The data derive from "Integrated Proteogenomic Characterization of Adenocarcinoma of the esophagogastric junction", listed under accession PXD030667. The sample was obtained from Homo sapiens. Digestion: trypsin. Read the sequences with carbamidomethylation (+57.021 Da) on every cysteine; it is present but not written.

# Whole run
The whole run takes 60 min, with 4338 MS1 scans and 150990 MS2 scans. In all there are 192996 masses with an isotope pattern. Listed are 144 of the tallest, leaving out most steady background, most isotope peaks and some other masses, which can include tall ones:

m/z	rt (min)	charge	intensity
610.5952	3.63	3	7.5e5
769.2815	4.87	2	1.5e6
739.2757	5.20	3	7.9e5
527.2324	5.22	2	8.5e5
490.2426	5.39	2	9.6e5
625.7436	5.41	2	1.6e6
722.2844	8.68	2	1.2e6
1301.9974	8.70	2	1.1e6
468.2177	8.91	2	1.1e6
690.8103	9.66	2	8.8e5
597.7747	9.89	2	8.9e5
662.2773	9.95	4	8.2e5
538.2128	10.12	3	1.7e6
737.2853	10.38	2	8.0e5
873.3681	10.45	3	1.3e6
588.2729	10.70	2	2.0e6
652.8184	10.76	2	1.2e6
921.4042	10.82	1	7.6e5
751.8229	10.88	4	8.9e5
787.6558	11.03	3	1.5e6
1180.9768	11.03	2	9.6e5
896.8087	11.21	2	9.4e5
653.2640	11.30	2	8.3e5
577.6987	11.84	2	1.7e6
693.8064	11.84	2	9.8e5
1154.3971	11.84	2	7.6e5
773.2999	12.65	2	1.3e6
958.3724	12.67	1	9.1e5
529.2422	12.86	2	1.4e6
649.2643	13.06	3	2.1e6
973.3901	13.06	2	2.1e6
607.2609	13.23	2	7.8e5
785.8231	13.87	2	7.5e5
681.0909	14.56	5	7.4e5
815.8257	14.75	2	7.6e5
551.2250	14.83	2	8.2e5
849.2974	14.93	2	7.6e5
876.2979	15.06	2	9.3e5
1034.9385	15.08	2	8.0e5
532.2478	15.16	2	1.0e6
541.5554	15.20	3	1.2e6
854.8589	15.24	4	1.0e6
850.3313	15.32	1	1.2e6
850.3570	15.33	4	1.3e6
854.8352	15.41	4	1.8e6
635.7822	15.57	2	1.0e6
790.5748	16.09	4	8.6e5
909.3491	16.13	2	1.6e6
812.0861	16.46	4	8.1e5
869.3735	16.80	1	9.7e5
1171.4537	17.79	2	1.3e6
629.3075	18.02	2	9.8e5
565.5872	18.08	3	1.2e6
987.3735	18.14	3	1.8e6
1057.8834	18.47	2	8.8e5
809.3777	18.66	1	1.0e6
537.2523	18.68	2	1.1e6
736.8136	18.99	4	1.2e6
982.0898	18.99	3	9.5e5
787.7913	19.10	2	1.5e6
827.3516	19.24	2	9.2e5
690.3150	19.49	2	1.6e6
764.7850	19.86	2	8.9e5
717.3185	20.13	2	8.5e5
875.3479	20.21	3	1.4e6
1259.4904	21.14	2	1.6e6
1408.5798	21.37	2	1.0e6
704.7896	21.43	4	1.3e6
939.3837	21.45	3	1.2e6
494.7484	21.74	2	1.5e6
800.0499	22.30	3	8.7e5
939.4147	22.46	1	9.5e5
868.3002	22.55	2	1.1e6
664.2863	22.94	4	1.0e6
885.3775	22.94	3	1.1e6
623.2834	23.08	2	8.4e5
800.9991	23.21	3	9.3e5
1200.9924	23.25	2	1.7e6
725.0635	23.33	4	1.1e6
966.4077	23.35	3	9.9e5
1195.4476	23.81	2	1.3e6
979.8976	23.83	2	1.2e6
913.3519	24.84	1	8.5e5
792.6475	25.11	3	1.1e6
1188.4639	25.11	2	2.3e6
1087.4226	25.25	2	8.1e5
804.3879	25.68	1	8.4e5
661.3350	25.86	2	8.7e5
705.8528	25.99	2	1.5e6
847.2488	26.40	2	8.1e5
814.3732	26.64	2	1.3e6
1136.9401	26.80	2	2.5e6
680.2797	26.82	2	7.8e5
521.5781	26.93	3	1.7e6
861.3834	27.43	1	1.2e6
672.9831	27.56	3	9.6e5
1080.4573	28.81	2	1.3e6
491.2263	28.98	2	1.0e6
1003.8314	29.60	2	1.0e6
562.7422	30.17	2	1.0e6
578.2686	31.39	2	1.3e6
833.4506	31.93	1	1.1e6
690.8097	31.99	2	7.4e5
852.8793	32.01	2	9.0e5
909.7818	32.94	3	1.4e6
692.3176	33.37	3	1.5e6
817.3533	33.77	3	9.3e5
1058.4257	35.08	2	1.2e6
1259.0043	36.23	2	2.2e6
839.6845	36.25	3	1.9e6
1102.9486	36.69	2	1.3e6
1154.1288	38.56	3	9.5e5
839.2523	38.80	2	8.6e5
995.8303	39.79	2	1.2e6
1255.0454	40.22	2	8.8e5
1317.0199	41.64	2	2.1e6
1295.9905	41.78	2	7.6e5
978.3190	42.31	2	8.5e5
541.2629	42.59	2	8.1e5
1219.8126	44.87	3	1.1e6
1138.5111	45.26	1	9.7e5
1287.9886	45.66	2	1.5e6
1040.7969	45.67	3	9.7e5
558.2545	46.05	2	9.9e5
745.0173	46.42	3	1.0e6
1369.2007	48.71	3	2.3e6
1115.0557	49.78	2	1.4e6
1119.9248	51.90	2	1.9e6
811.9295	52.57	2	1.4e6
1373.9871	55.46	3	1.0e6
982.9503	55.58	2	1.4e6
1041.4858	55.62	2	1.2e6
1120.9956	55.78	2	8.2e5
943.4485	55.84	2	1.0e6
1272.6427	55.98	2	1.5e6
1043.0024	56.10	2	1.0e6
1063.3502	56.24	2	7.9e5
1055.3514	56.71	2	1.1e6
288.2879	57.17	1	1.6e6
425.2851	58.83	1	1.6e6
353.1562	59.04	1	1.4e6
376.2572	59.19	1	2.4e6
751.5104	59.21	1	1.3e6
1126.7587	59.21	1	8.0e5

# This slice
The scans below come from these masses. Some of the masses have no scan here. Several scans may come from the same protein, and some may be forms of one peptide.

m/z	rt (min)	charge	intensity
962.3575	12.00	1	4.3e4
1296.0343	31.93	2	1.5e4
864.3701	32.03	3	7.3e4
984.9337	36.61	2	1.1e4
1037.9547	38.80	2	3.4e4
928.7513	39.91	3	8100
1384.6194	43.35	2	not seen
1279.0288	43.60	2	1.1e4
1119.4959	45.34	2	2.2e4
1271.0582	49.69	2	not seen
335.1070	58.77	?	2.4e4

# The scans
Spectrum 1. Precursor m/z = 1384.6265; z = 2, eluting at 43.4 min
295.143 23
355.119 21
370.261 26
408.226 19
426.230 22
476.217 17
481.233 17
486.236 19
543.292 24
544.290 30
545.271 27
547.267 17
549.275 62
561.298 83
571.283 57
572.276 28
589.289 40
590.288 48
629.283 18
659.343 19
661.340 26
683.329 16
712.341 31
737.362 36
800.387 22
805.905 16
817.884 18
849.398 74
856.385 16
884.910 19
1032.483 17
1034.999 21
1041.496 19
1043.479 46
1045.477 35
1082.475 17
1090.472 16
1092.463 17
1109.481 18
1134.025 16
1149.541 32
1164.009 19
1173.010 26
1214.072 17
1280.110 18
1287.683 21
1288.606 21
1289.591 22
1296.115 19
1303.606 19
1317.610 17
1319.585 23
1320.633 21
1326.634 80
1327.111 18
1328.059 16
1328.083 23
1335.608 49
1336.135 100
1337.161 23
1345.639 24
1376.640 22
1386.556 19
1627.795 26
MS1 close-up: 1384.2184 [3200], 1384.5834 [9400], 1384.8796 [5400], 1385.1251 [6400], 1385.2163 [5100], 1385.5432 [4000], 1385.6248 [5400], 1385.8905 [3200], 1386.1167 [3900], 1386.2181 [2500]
Proposed peptide: LPNTYPNSSS[Phospho]PGPGGLGGSVHYATMAR
Match probability: 60%
Other candidates: LPNTYPNSS[Phospho]SPGPGGLGGSVHYATMAR [20%]; LPNTYPNS[Phospho]SSPGPGGLGGSVHYATMAR [10%]
Positional isomers that this scan does not fully resolve.
Protein: Dedicator of cytokinesis protein 7 (DOCK7, Q96N67)
Matched peaks for the leading candidate: {"561.298": "a5", "849.398": "y7", "549.275": "y5", "571.283": "b5-H2O", "1043.479": "b10-H3PO4", "589.289": "b5", "737.362": "y15^2+", "1149.541": "y11", "712.341": "y6", "572.276": "b5-NH3", "1627.795": "y17", "1328.083": "y26^2+", "426.230": "b4", "800.387": "b7", "408.226": "b4-H2O", "1041.496": "y22-H3PO4^2+", "1090.472": "y22^2+"}

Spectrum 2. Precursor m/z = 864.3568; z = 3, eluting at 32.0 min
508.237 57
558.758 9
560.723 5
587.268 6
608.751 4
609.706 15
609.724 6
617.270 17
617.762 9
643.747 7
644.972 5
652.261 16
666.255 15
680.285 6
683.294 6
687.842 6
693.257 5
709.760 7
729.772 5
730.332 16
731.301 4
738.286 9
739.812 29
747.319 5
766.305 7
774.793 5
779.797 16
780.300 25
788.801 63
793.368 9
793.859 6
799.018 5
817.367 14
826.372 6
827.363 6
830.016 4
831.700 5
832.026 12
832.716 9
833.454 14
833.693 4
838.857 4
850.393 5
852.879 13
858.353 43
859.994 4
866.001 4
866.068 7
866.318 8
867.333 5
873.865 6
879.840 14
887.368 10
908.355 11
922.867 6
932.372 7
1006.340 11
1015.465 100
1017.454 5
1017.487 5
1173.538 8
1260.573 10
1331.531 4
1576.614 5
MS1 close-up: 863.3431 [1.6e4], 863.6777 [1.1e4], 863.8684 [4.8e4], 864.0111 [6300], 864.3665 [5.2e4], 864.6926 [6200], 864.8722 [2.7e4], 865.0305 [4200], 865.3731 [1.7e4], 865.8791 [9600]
Proposed peptide: SRS[Phospho]LS[Phospho]NSNPDISGTPTSPDDEVR
Match probability: 20%
Other candidates: S[Phospho]RSLS[Phospho]NSNPDISGTPTSPDDEVR [20%]; S[Phospho]RS[Phospho]LSNSNPDISGTPTSPDDEVR [15%]; SRSLS[Phospho]NS[Phospho]NPDISGTPTSPDDEVR [15%]
Positional isomers that this scan does not fully resolve.
Protein: Dedicator of cytokinesis protein 7 (DOCK7, Q96N67), if the peptide is right
Matched peaks for the leading candidate: {"1015.465": "y9", "788.801": "b14^2+", "508.237": "y9^2+", "858.353": "p-H2O^3+", "739.812": "b14-H3PO4^2+", "780.300": "b14-NH3^2+", "617.270": "b11-H3PO4^2+", "779.797": "b14-H2O^2+", "730.332": "y6", "609.706": "b10^2+", "666.255": "b11^2+", "817.367": "y7", "908.355": "b8-H3PO4", "1006.340": "b8", "1260.573": "y12", "738.286": "b13^2+", "558.758": "y10^2+", "793.368": "y15^2+", "1173.538": "y11", "709.760": "b12^2+", "587.268": "y11^2+", "922.867": "b17-NH3^2+", "729.772": "b13-NH3^2+", "831.700": "p-H3PO4^3+", "560.723": "b10-H3PO4^2+", "1576.614": "b14", "850.393": "y16^2+", "838.857": "b16-H3PO4^2+"}

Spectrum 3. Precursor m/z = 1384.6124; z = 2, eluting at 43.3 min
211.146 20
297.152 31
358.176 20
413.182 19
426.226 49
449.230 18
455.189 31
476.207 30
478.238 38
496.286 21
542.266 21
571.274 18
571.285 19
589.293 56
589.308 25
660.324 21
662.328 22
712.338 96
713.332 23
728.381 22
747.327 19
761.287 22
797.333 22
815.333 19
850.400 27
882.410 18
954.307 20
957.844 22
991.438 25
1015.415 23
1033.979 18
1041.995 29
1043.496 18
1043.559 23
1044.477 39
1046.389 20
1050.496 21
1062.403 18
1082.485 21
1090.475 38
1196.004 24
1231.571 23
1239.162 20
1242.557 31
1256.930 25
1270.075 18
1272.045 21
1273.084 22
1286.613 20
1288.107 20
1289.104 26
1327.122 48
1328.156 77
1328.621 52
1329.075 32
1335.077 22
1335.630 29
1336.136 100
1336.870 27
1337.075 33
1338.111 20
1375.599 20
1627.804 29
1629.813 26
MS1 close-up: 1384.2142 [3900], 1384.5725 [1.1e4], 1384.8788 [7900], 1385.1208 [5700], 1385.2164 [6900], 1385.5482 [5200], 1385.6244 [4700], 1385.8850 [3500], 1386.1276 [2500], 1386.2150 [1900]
Proposed peptide: LPNTYPNSSSPGPGGLGGS[Phospho]VHYATMAR
Match probability: 35%
Other candidates: LPNTYPNSSS[Phospho]PGPGGLGGSVHYATMAR [10%]; LPNTYPNSS[Phospho]SPGPGGLGGSVHYATMAR [5%]; LPNTYPNS[Phospho]SSPGPGGLGGSVHYATMAR [5%]
Positional isomers that this scan does not fully resolve.
Protein: Dedicator of cytokinesis protein 7 (DOCK7, Q96N67), if the peptide is right
Matched peaks for the leading candidate: {"712.338": "y6", "589.293": "b5", "426.226": "b4", "1090.475": "y22^2+", "478.238": "y4", "476.207": "int. PNTY", "1335.630": "p-H3PO4^2+", "797.333": "y16-NH3^2+", "1375.599": "p-H2O^2+", "571.285": "b5-H2O"}

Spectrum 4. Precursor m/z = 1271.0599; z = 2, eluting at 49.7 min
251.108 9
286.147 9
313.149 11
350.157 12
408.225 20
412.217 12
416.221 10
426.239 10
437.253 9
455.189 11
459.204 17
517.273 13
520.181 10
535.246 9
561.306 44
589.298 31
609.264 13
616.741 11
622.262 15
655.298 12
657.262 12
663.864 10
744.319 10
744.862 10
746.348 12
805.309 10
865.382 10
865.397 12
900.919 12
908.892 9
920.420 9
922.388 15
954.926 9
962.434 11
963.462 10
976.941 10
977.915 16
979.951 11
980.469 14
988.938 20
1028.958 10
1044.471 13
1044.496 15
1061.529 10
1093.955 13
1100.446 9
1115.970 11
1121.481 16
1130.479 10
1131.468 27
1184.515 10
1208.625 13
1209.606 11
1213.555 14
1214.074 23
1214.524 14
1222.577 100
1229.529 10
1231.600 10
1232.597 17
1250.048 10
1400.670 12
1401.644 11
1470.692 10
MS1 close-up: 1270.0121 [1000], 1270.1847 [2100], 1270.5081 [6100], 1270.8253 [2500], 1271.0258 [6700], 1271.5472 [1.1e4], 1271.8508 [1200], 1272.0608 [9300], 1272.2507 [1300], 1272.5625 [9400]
Proposed peptide: LPNTYPNSSS[Phospho]PGPGGLGGSVHYATM
Match probability: 60%
Other candidates: LPNTYPNSS[Phospho]SPGPGGLGGSVHYATM [15%]; LPNTYPNS[Phospho]SSPGPGGLGGSVHYATM [15%]
Positional isomers that this scan does not fully resolve.
Protein: Dedicator of cytokinesis protein 7 (DOCK7, Q96N67)
Matched peaks for the leading candidate: {"561.306": "a5", "589.298": "b5", "408.225": "b4-H2O", "622.262": "y5", "1214.524": "y24^2+", "1400.670": "y15", "865.382": "y8", "426.239": "b4", "1028.958": "b21^2+", "251.108": "y2", "1100.446": "y22-NH3^2+"}

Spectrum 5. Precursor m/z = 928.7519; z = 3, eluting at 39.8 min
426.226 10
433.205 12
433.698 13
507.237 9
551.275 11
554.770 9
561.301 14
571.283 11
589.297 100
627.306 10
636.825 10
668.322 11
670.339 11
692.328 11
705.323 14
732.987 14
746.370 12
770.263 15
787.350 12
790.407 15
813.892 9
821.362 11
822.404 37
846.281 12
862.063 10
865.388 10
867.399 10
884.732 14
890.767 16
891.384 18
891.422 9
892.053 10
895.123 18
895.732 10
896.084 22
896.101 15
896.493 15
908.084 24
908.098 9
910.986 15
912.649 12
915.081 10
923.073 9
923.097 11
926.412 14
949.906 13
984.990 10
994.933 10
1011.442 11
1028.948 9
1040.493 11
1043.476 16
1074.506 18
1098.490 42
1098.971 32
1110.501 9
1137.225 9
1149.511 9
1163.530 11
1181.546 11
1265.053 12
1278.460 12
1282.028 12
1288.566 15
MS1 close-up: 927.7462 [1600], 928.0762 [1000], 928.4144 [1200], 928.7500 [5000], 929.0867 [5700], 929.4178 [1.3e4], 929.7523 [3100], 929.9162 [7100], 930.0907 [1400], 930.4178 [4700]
Proposed peptide: LPNTYPNSSS[Phospho]PGPGGLGGSVHYATM[Oxidation]AR
Match probability: 50%
Other candidates: LPNTYPNSS[Phospho]SPGPGGLGGSVHYATM[Oxidation]AR [20%]; LPNTYPNS[Phospho]SSPGPGGLGGSVHYATM[Oxidation]AR [15%]
Positional isomers that this scan does not fully resolve.
Protein: Dedicator of cytokinesis protein 7 (DOCK7, Q96N67)
Matched peaks for the leading candidate: {"589.297": "b5", "1098.490": "y22^2+", "822.404": "y17^2+", "1043.476": "b10-H3PO4", "896.101": "p-H3PO4^3+", "790.407": "y17-CH4SO^2+", "561.301": "a5", "433.205": "y7^2+", "668.322": "y13^2+", "571.283": "b5-H2O", "1181.546": "y24-H3PO4^2+", "865.388": "y7", "426.226": "b4", "554.770": "y10^2+", "1028.948": "b21^2+", "923.073": "p-NH3^3+", "1110.501": "b22^2+", "813.892": "y17-NH3^2+"}

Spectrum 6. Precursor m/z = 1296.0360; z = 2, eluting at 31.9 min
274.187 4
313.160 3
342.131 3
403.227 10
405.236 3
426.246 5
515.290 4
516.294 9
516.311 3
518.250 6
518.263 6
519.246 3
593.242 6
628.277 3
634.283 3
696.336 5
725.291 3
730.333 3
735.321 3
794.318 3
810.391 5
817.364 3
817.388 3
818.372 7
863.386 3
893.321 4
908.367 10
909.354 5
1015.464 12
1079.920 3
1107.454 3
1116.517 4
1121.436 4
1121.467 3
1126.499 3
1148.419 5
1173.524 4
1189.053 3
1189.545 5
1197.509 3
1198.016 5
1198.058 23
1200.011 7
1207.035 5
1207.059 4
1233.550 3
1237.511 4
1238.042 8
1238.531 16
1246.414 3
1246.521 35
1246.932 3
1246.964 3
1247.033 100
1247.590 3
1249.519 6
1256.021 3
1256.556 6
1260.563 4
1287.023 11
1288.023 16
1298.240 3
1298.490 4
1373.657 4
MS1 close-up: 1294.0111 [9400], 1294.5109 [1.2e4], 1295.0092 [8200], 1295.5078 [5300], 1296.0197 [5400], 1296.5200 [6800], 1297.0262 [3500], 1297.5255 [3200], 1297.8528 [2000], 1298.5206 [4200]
Proposed peptide: S[Phospho]RSLS[Phospho]NSNPDISGTPTSPDDEVR
Match probability: 35%
Other candidates: S[Phospho]RSLSNS[Phospho]NPDISGTPTSPDDEVR [35%]; SRS[Phospho]LSNS[Phospho]NPDISGTPTSPDDEVR [15%]; SRS[Phospho]LS[Phospho]NSNPDISGTPTSPDDEVR [10%]
Positional isomers that this scan does not fully resolve.
Protein: Dedicator of cytokinesis protein 7 (DOCK7, Q96N67)
Matched peaks for the leading candidate: {"1247.033": "p-H3PO4^2+", "1015.464": "y9", "1287.023": "p-H2O^2+", "403.227": "y3", "908.367": "b8-H3PO4", "593.242": "b5-H3PO4", "518.263": "y4", "426.246": "b4-H3PO4", "1260.563": "y12", "1116.517": "y10", "1173.524": "y11", "274.187": "y2", "1373.657": "y13", "794.318": "b7-H3PO4", "730.333": "y6", "817.364": "y7", "313.160": "b3-H3PO4"}

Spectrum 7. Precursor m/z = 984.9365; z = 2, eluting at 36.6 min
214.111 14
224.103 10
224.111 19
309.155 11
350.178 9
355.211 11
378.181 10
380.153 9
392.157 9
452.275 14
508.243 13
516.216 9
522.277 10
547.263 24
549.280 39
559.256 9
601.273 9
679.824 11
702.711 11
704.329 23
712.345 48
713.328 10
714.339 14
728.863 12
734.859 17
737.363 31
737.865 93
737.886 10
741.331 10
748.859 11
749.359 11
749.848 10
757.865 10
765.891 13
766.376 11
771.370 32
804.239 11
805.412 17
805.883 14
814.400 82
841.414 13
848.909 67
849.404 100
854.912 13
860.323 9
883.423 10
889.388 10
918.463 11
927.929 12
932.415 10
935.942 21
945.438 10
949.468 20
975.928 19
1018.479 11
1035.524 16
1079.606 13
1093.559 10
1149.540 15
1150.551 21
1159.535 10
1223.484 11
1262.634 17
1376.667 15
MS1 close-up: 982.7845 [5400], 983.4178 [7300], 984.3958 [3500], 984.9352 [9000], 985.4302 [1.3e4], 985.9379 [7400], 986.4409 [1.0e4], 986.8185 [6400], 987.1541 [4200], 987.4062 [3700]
Proposed peptide: SSS[Phospho]PGPGGLGGSVHYATMAR
Match probability: 75%
Other candidates: S[Phospho]SSPGPGGLGGSVHYATMAR [20%]
Positional isomers that this scan does not fully resolve.
Protein: Dedicator of cytokinesis protein 7 (DOCK7, Q96N67)
Matched peaks for the leading candidate: {"849.404": "y7", "814.400": "y17^2+", "848.909": "y18-H3PO4^2+", "712.345": "y6", "549.280": "y5", "737.363": "y15^2+", "1150.551": "y11 M+1", "935.942": "p-H3PO4^2+", "975.928": "p-H2O^2+", "805.412": "y17-H2O^2+", "1262.634": "y12", "1035.524": "y9", "1149.540": "y11", "1376.667": "y14", "805.883": "y17-NH3^2+", "765.891": "y16^2+", "728.863": "y15-NH3^2+", "1018.479": "y9-NH3", "309.155": "int. PGPG", "679.824": "y14-H2O^2+", "889.388": "y18-NH3^2+", "932.415": "y19-H2O^2+", "1159.535": "b14-H3PO4"}

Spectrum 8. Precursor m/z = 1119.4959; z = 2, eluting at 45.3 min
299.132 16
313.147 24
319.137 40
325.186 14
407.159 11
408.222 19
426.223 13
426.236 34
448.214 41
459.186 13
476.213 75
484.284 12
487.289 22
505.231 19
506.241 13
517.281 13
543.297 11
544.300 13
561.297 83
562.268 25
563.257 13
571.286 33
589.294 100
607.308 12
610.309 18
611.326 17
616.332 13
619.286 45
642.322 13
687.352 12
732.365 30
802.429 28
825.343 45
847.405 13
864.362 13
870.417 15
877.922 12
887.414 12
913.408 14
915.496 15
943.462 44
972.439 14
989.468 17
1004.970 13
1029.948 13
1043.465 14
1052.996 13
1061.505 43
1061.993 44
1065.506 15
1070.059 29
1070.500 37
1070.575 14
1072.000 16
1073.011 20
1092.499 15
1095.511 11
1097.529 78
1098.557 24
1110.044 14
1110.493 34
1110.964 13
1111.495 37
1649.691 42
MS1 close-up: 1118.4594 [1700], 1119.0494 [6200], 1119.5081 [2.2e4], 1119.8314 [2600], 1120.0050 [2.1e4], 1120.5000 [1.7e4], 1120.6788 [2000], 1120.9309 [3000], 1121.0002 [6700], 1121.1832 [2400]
Proposed peptide: LPNTYPNSSS[Phospho]PGPGGLGGSVHY
Match probability: 75%
Other candidates: LPNTYPNSS[Phospho]SPGPGGLGGSVHY [20%]
Positional isomers that this scan does not fully resolve.
Protein: Dedicator of cytokinesis protein 7 (DOCK7, Q96N67)
Matched peaks for the leading candidate: {"589.294": "b5", "1097.529": "y12", "476.213": "int. PNTY", "825.343": "y17^2+", "619.286": "y6", "943.462": "y10", "1649.691": "y17", "319.137": "y2", "1070.500": "p-H3PO4^2+", "426.236": "b4", "1110.493": "p-H2O^2+", "571.286": "b5-H2O", "732.365": "y7", "562.268": "y5", "313.147": "int. PNT", "408.222": "b4-H2O", "505.231": "y4", "299.132": "int. PNS", "870.417": "b8-NH3", "325.186": "b3", "1043.465": "b10-H3PO4", "1110.964": "p-NH3^2+", "887.414": "b8"}

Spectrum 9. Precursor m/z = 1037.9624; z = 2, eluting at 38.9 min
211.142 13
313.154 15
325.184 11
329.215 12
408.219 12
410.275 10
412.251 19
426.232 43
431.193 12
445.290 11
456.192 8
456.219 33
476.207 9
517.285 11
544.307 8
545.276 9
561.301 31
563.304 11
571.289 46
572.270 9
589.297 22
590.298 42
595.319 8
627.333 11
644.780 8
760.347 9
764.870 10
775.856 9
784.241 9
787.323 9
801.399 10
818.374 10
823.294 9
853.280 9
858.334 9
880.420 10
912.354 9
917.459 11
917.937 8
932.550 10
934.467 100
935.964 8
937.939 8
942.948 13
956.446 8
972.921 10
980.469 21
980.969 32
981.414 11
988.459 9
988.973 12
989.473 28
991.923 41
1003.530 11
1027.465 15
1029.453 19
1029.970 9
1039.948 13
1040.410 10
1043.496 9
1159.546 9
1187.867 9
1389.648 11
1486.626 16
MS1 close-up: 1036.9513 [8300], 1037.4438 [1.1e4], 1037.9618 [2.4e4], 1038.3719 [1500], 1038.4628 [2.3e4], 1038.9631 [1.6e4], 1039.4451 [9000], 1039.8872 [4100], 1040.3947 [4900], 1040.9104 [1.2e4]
Proposed peptide: LPNTYPNSSS[Phospho]PGPGGLGGSVH
Match probability: 60%
Other candidates: LPNTYPNS[Phospho]SSPGPGGLGGSVH [15%]; LPNTYPNSS[Phospho]SPGPGGLGGSVH [10%]
Positional isomers that this scan does not fully resolve.
Protein: Dedicator of cytokinesis protein 7 (DOCK7, Q96N67)
Matched peaks for the leading candidate: {"934.467": "y11", "571.289": "b5-H2O", "426.232": "b4", "456.219": "y5", "561.301": "a5", "989.473": "p-H3PO4^2+ M+1", "589.297": "b5", "1029.453": "p-NH3^2+", "1486.626": "y16", "211.142": "b2", "988.973": "p-H3PO4^2+", "408.219": "b4-H2O", "325.184": "b3", "981.414": "y20^2+", "572.270": "b5-NH3", "476.207": "int. PNTY", "956.446": "b9-H2O"}

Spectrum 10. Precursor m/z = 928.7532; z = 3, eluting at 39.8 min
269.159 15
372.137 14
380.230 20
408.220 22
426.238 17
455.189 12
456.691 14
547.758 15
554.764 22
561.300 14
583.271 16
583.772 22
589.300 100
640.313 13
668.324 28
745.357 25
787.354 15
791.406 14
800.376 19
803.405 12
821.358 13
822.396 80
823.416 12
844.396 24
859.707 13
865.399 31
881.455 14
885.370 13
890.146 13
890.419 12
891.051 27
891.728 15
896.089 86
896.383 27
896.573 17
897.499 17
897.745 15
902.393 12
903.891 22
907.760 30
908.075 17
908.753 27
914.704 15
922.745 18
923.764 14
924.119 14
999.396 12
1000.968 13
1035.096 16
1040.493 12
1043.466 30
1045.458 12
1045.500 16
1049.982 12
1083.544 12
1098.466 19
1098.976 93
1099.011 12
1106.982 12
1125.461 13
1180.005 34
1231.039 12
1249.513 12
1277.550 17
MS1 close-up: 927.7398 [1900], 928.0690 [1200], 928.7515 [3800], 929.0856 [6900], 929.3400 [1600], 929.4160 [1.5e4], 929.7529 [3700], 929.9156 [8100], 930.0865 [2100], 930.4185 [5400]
Proposed peptide: LPNTYPNSSS[Phospho]PGPGGLGGSVHYATM[Oxidation]AR
Match probability: 50%
Other candidates: LPNTYPNS[Phospho]SSPGPGGLGGSVHYATM[Oxidation]AR [20%]; LPNTYPNSS[Phospho]SPGPGGLGGSVHYATM[Oxidation]AR [20%]
Positional isomers that this scan does not fully resolve.
Protein: Dedicator of cytokinesis protein 7 (DOCK7, Q96N67)
Matched peaks for the leading candidate: {"589.300": "b5", "896.089": "p-H3PO4^3+", "822.396": "y17^2+", "1180.005": "y23^2+", "865.399": "y7", "1043.466": "b10-H3PO4", "668.324": "y13^2+", "891.051": "y26^3+", "745.357": "y15^2+", "408.220": "b4-H2O", "583.772": "y11^2+ M+1", "554.764": "y10^2+", "800.376": "b7", "1098.466": "y22^2+", "922.745": "p-H2O^3+", "426.238": "b4", "583.271": "y11^2+", "561.300": "a5", "1000.968": "y21-H3PO4^2+"}

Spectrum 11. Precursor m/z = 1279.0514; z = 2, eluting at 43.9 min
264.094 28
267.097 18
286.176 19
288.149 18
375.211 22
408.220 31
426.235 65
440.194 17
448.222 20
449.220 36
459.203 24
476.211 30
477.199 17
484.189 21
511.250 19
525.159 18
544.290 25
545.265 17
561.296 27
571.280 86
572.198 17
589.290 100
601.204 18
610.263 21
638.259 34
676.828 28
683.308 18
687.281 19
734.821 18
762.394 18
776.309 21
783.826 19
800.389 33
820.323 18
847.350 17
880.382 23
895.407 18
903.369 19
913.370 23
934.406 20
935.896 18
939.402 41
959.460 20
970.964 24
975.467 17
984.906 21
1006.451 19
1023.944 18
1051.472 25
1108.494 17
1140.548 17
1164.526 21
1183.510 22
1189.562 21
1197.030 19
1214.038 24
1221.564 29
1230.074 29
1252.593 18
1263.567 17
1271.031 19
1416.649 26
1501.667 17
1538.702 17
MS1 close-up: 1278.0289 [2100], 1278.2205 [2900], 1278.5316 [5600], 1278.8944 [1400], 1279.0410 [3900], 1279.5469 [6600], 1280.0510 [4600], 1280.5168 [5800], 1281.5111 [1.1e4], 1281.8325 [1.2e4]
Proposed peptide: LPNTYPNSSS[Phospho]PGPGGLGGSVHYATM[Oxidation]
Match probability: 65%
Other candidates: LPNTYPNSS[Phospho]SPGPGGLGGSVHYATM[Oxidation] [15%]; LPNTYPNS[Phospho]SSPGPGGLGGSVHYATM[Oxidation] [5%]
Positional isomers that this scan does not fully resolve.
Protein: Dedicator of cytokinesis protein 7 (DOCK7, Q96N67)
Matched peaks for the leading candidate: {"589.290": "b5", "571.280": "b5-H2O", "426.235": "b4", "638.259": "y5", "800.389": "b7", "408.220": "b4-H2O", "476.211": "int. PNTY", "1230.074": "p-H3PO4^2+", "561.296": "a5", "1416.649": "y15", "1051.472": "y10", "984.906": "y20^2+", "267.097": "y2", "1108.494": "y11", "1140.548": "b11-H3PO4"}

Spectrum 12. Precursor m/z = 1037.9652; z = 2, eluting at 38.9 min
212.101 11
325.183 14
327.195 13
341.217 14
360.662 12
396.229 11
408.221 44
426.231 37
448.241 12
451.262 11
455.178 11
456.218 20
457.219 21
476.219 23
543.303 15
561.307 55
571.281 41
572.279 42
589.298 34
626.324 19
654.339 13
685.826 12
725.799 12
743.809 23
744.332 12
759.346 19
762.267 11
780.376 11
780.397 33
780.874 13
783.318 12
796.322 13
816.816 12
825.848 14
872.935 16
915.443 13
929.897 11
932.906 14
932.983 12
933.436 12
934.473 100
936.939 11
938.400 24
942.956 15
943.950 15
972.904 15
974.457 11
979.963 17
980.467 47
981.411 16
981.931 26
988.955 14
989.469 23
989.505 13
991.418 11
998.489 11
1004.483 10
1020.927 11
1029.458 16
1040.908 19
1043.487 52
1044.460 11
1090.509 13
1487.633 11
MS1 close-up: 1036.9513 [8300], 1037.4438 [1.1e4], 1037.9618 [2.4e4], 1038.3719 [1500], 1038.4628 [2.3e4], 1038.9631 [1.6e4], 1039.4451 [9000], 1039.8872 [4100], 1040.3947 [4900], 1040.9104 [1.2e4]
Proposed peptide: LPNTYPNSSS[Phospho]PGPGGLGGSVH
Match probability: 90%
Other candidates: LPNTYPNSS[Phospho]SPGPGGLGGSVH [5%]
Positional isomers that this scan does not fully resolve.
Protein: Dedicator of cytokinesis protein 7 (DOCK7, Q96N67)
Matched peaks for the leading candidate: {"934.473": "y11", "1043.487": "b10-H3PO4", "408.221": "b4-H2O", "572.279": "b5-NH3", "571.281": "b5-H2O", "426.231": "b4", "589.298": "b5", "780.397": "y9", "743.809": "y16^2+", "456.218": "y5", "626.324": "y7", "1029.458": "p-NH3^2+", "981.411": "y20^2+", "972.904": "y20-NH3^2+", "325.183": "b3", "932.906": "y19^2+", "1090.509": "y13-H3PO4", "212.101": "int. PN", "974.457": "b9"}

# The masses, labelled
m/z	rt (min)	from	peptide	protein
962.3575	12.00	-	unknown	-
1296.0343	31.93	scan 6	S[Phospho]RSLS[Phospho]NSNPDISGTPTSPDDEVR (site uncertain)	DOCK7
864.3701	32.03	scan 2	SRS[Phospho]LS[Phospho]NSNPDISGTPTSPDDEVR (only a guess)	DOCK7, if the peptide is right
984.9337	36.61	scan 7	SSS[Phospho]PGPGGLGGSVHYATMAR (site uncertain)	DOCK7
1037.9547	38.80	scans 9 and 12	LPNTYPNSSS[Phospho]PGPGGLGGSVH (site uncertain)	DOCK7
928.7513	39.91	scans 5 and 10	LPNTYPNSSS[Phospho]PGPGGLGGSVHYATM[Oxidation]AR (site uncertain)	DOCK7
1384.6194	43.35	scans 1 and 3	LPNTYPNSSS[Phospho]PGPGGLGGSVHYATMAR (site uncertain)	DOCK7
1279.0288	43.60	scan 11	LPNTYPNSSS[Phospho]PGPGGLGGSVHYATM[Oxidation] (site uncertain)	DOCK7
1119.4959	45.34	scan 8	LPNTYPNSSS[Phospho]PGPGGLGGSVHY (site uncertain)	DOCK7
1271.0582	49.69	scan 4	LPNTYPNSSS[Phospho]PGPGGLGGSVHYATM (site uncertain)	DOCK7
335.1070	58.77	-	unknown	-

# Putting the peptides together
- Scans 1, 4, 5, 6, 7, 8, 9, 10, 11 and 12: 6 peptides of Dedicator of cytokinesis protein 7 (DOCK7, Q96N67). These scans cover residues 855-881 and 894-916 of its 2140 residues. Scans 2 and 3 may belong here too.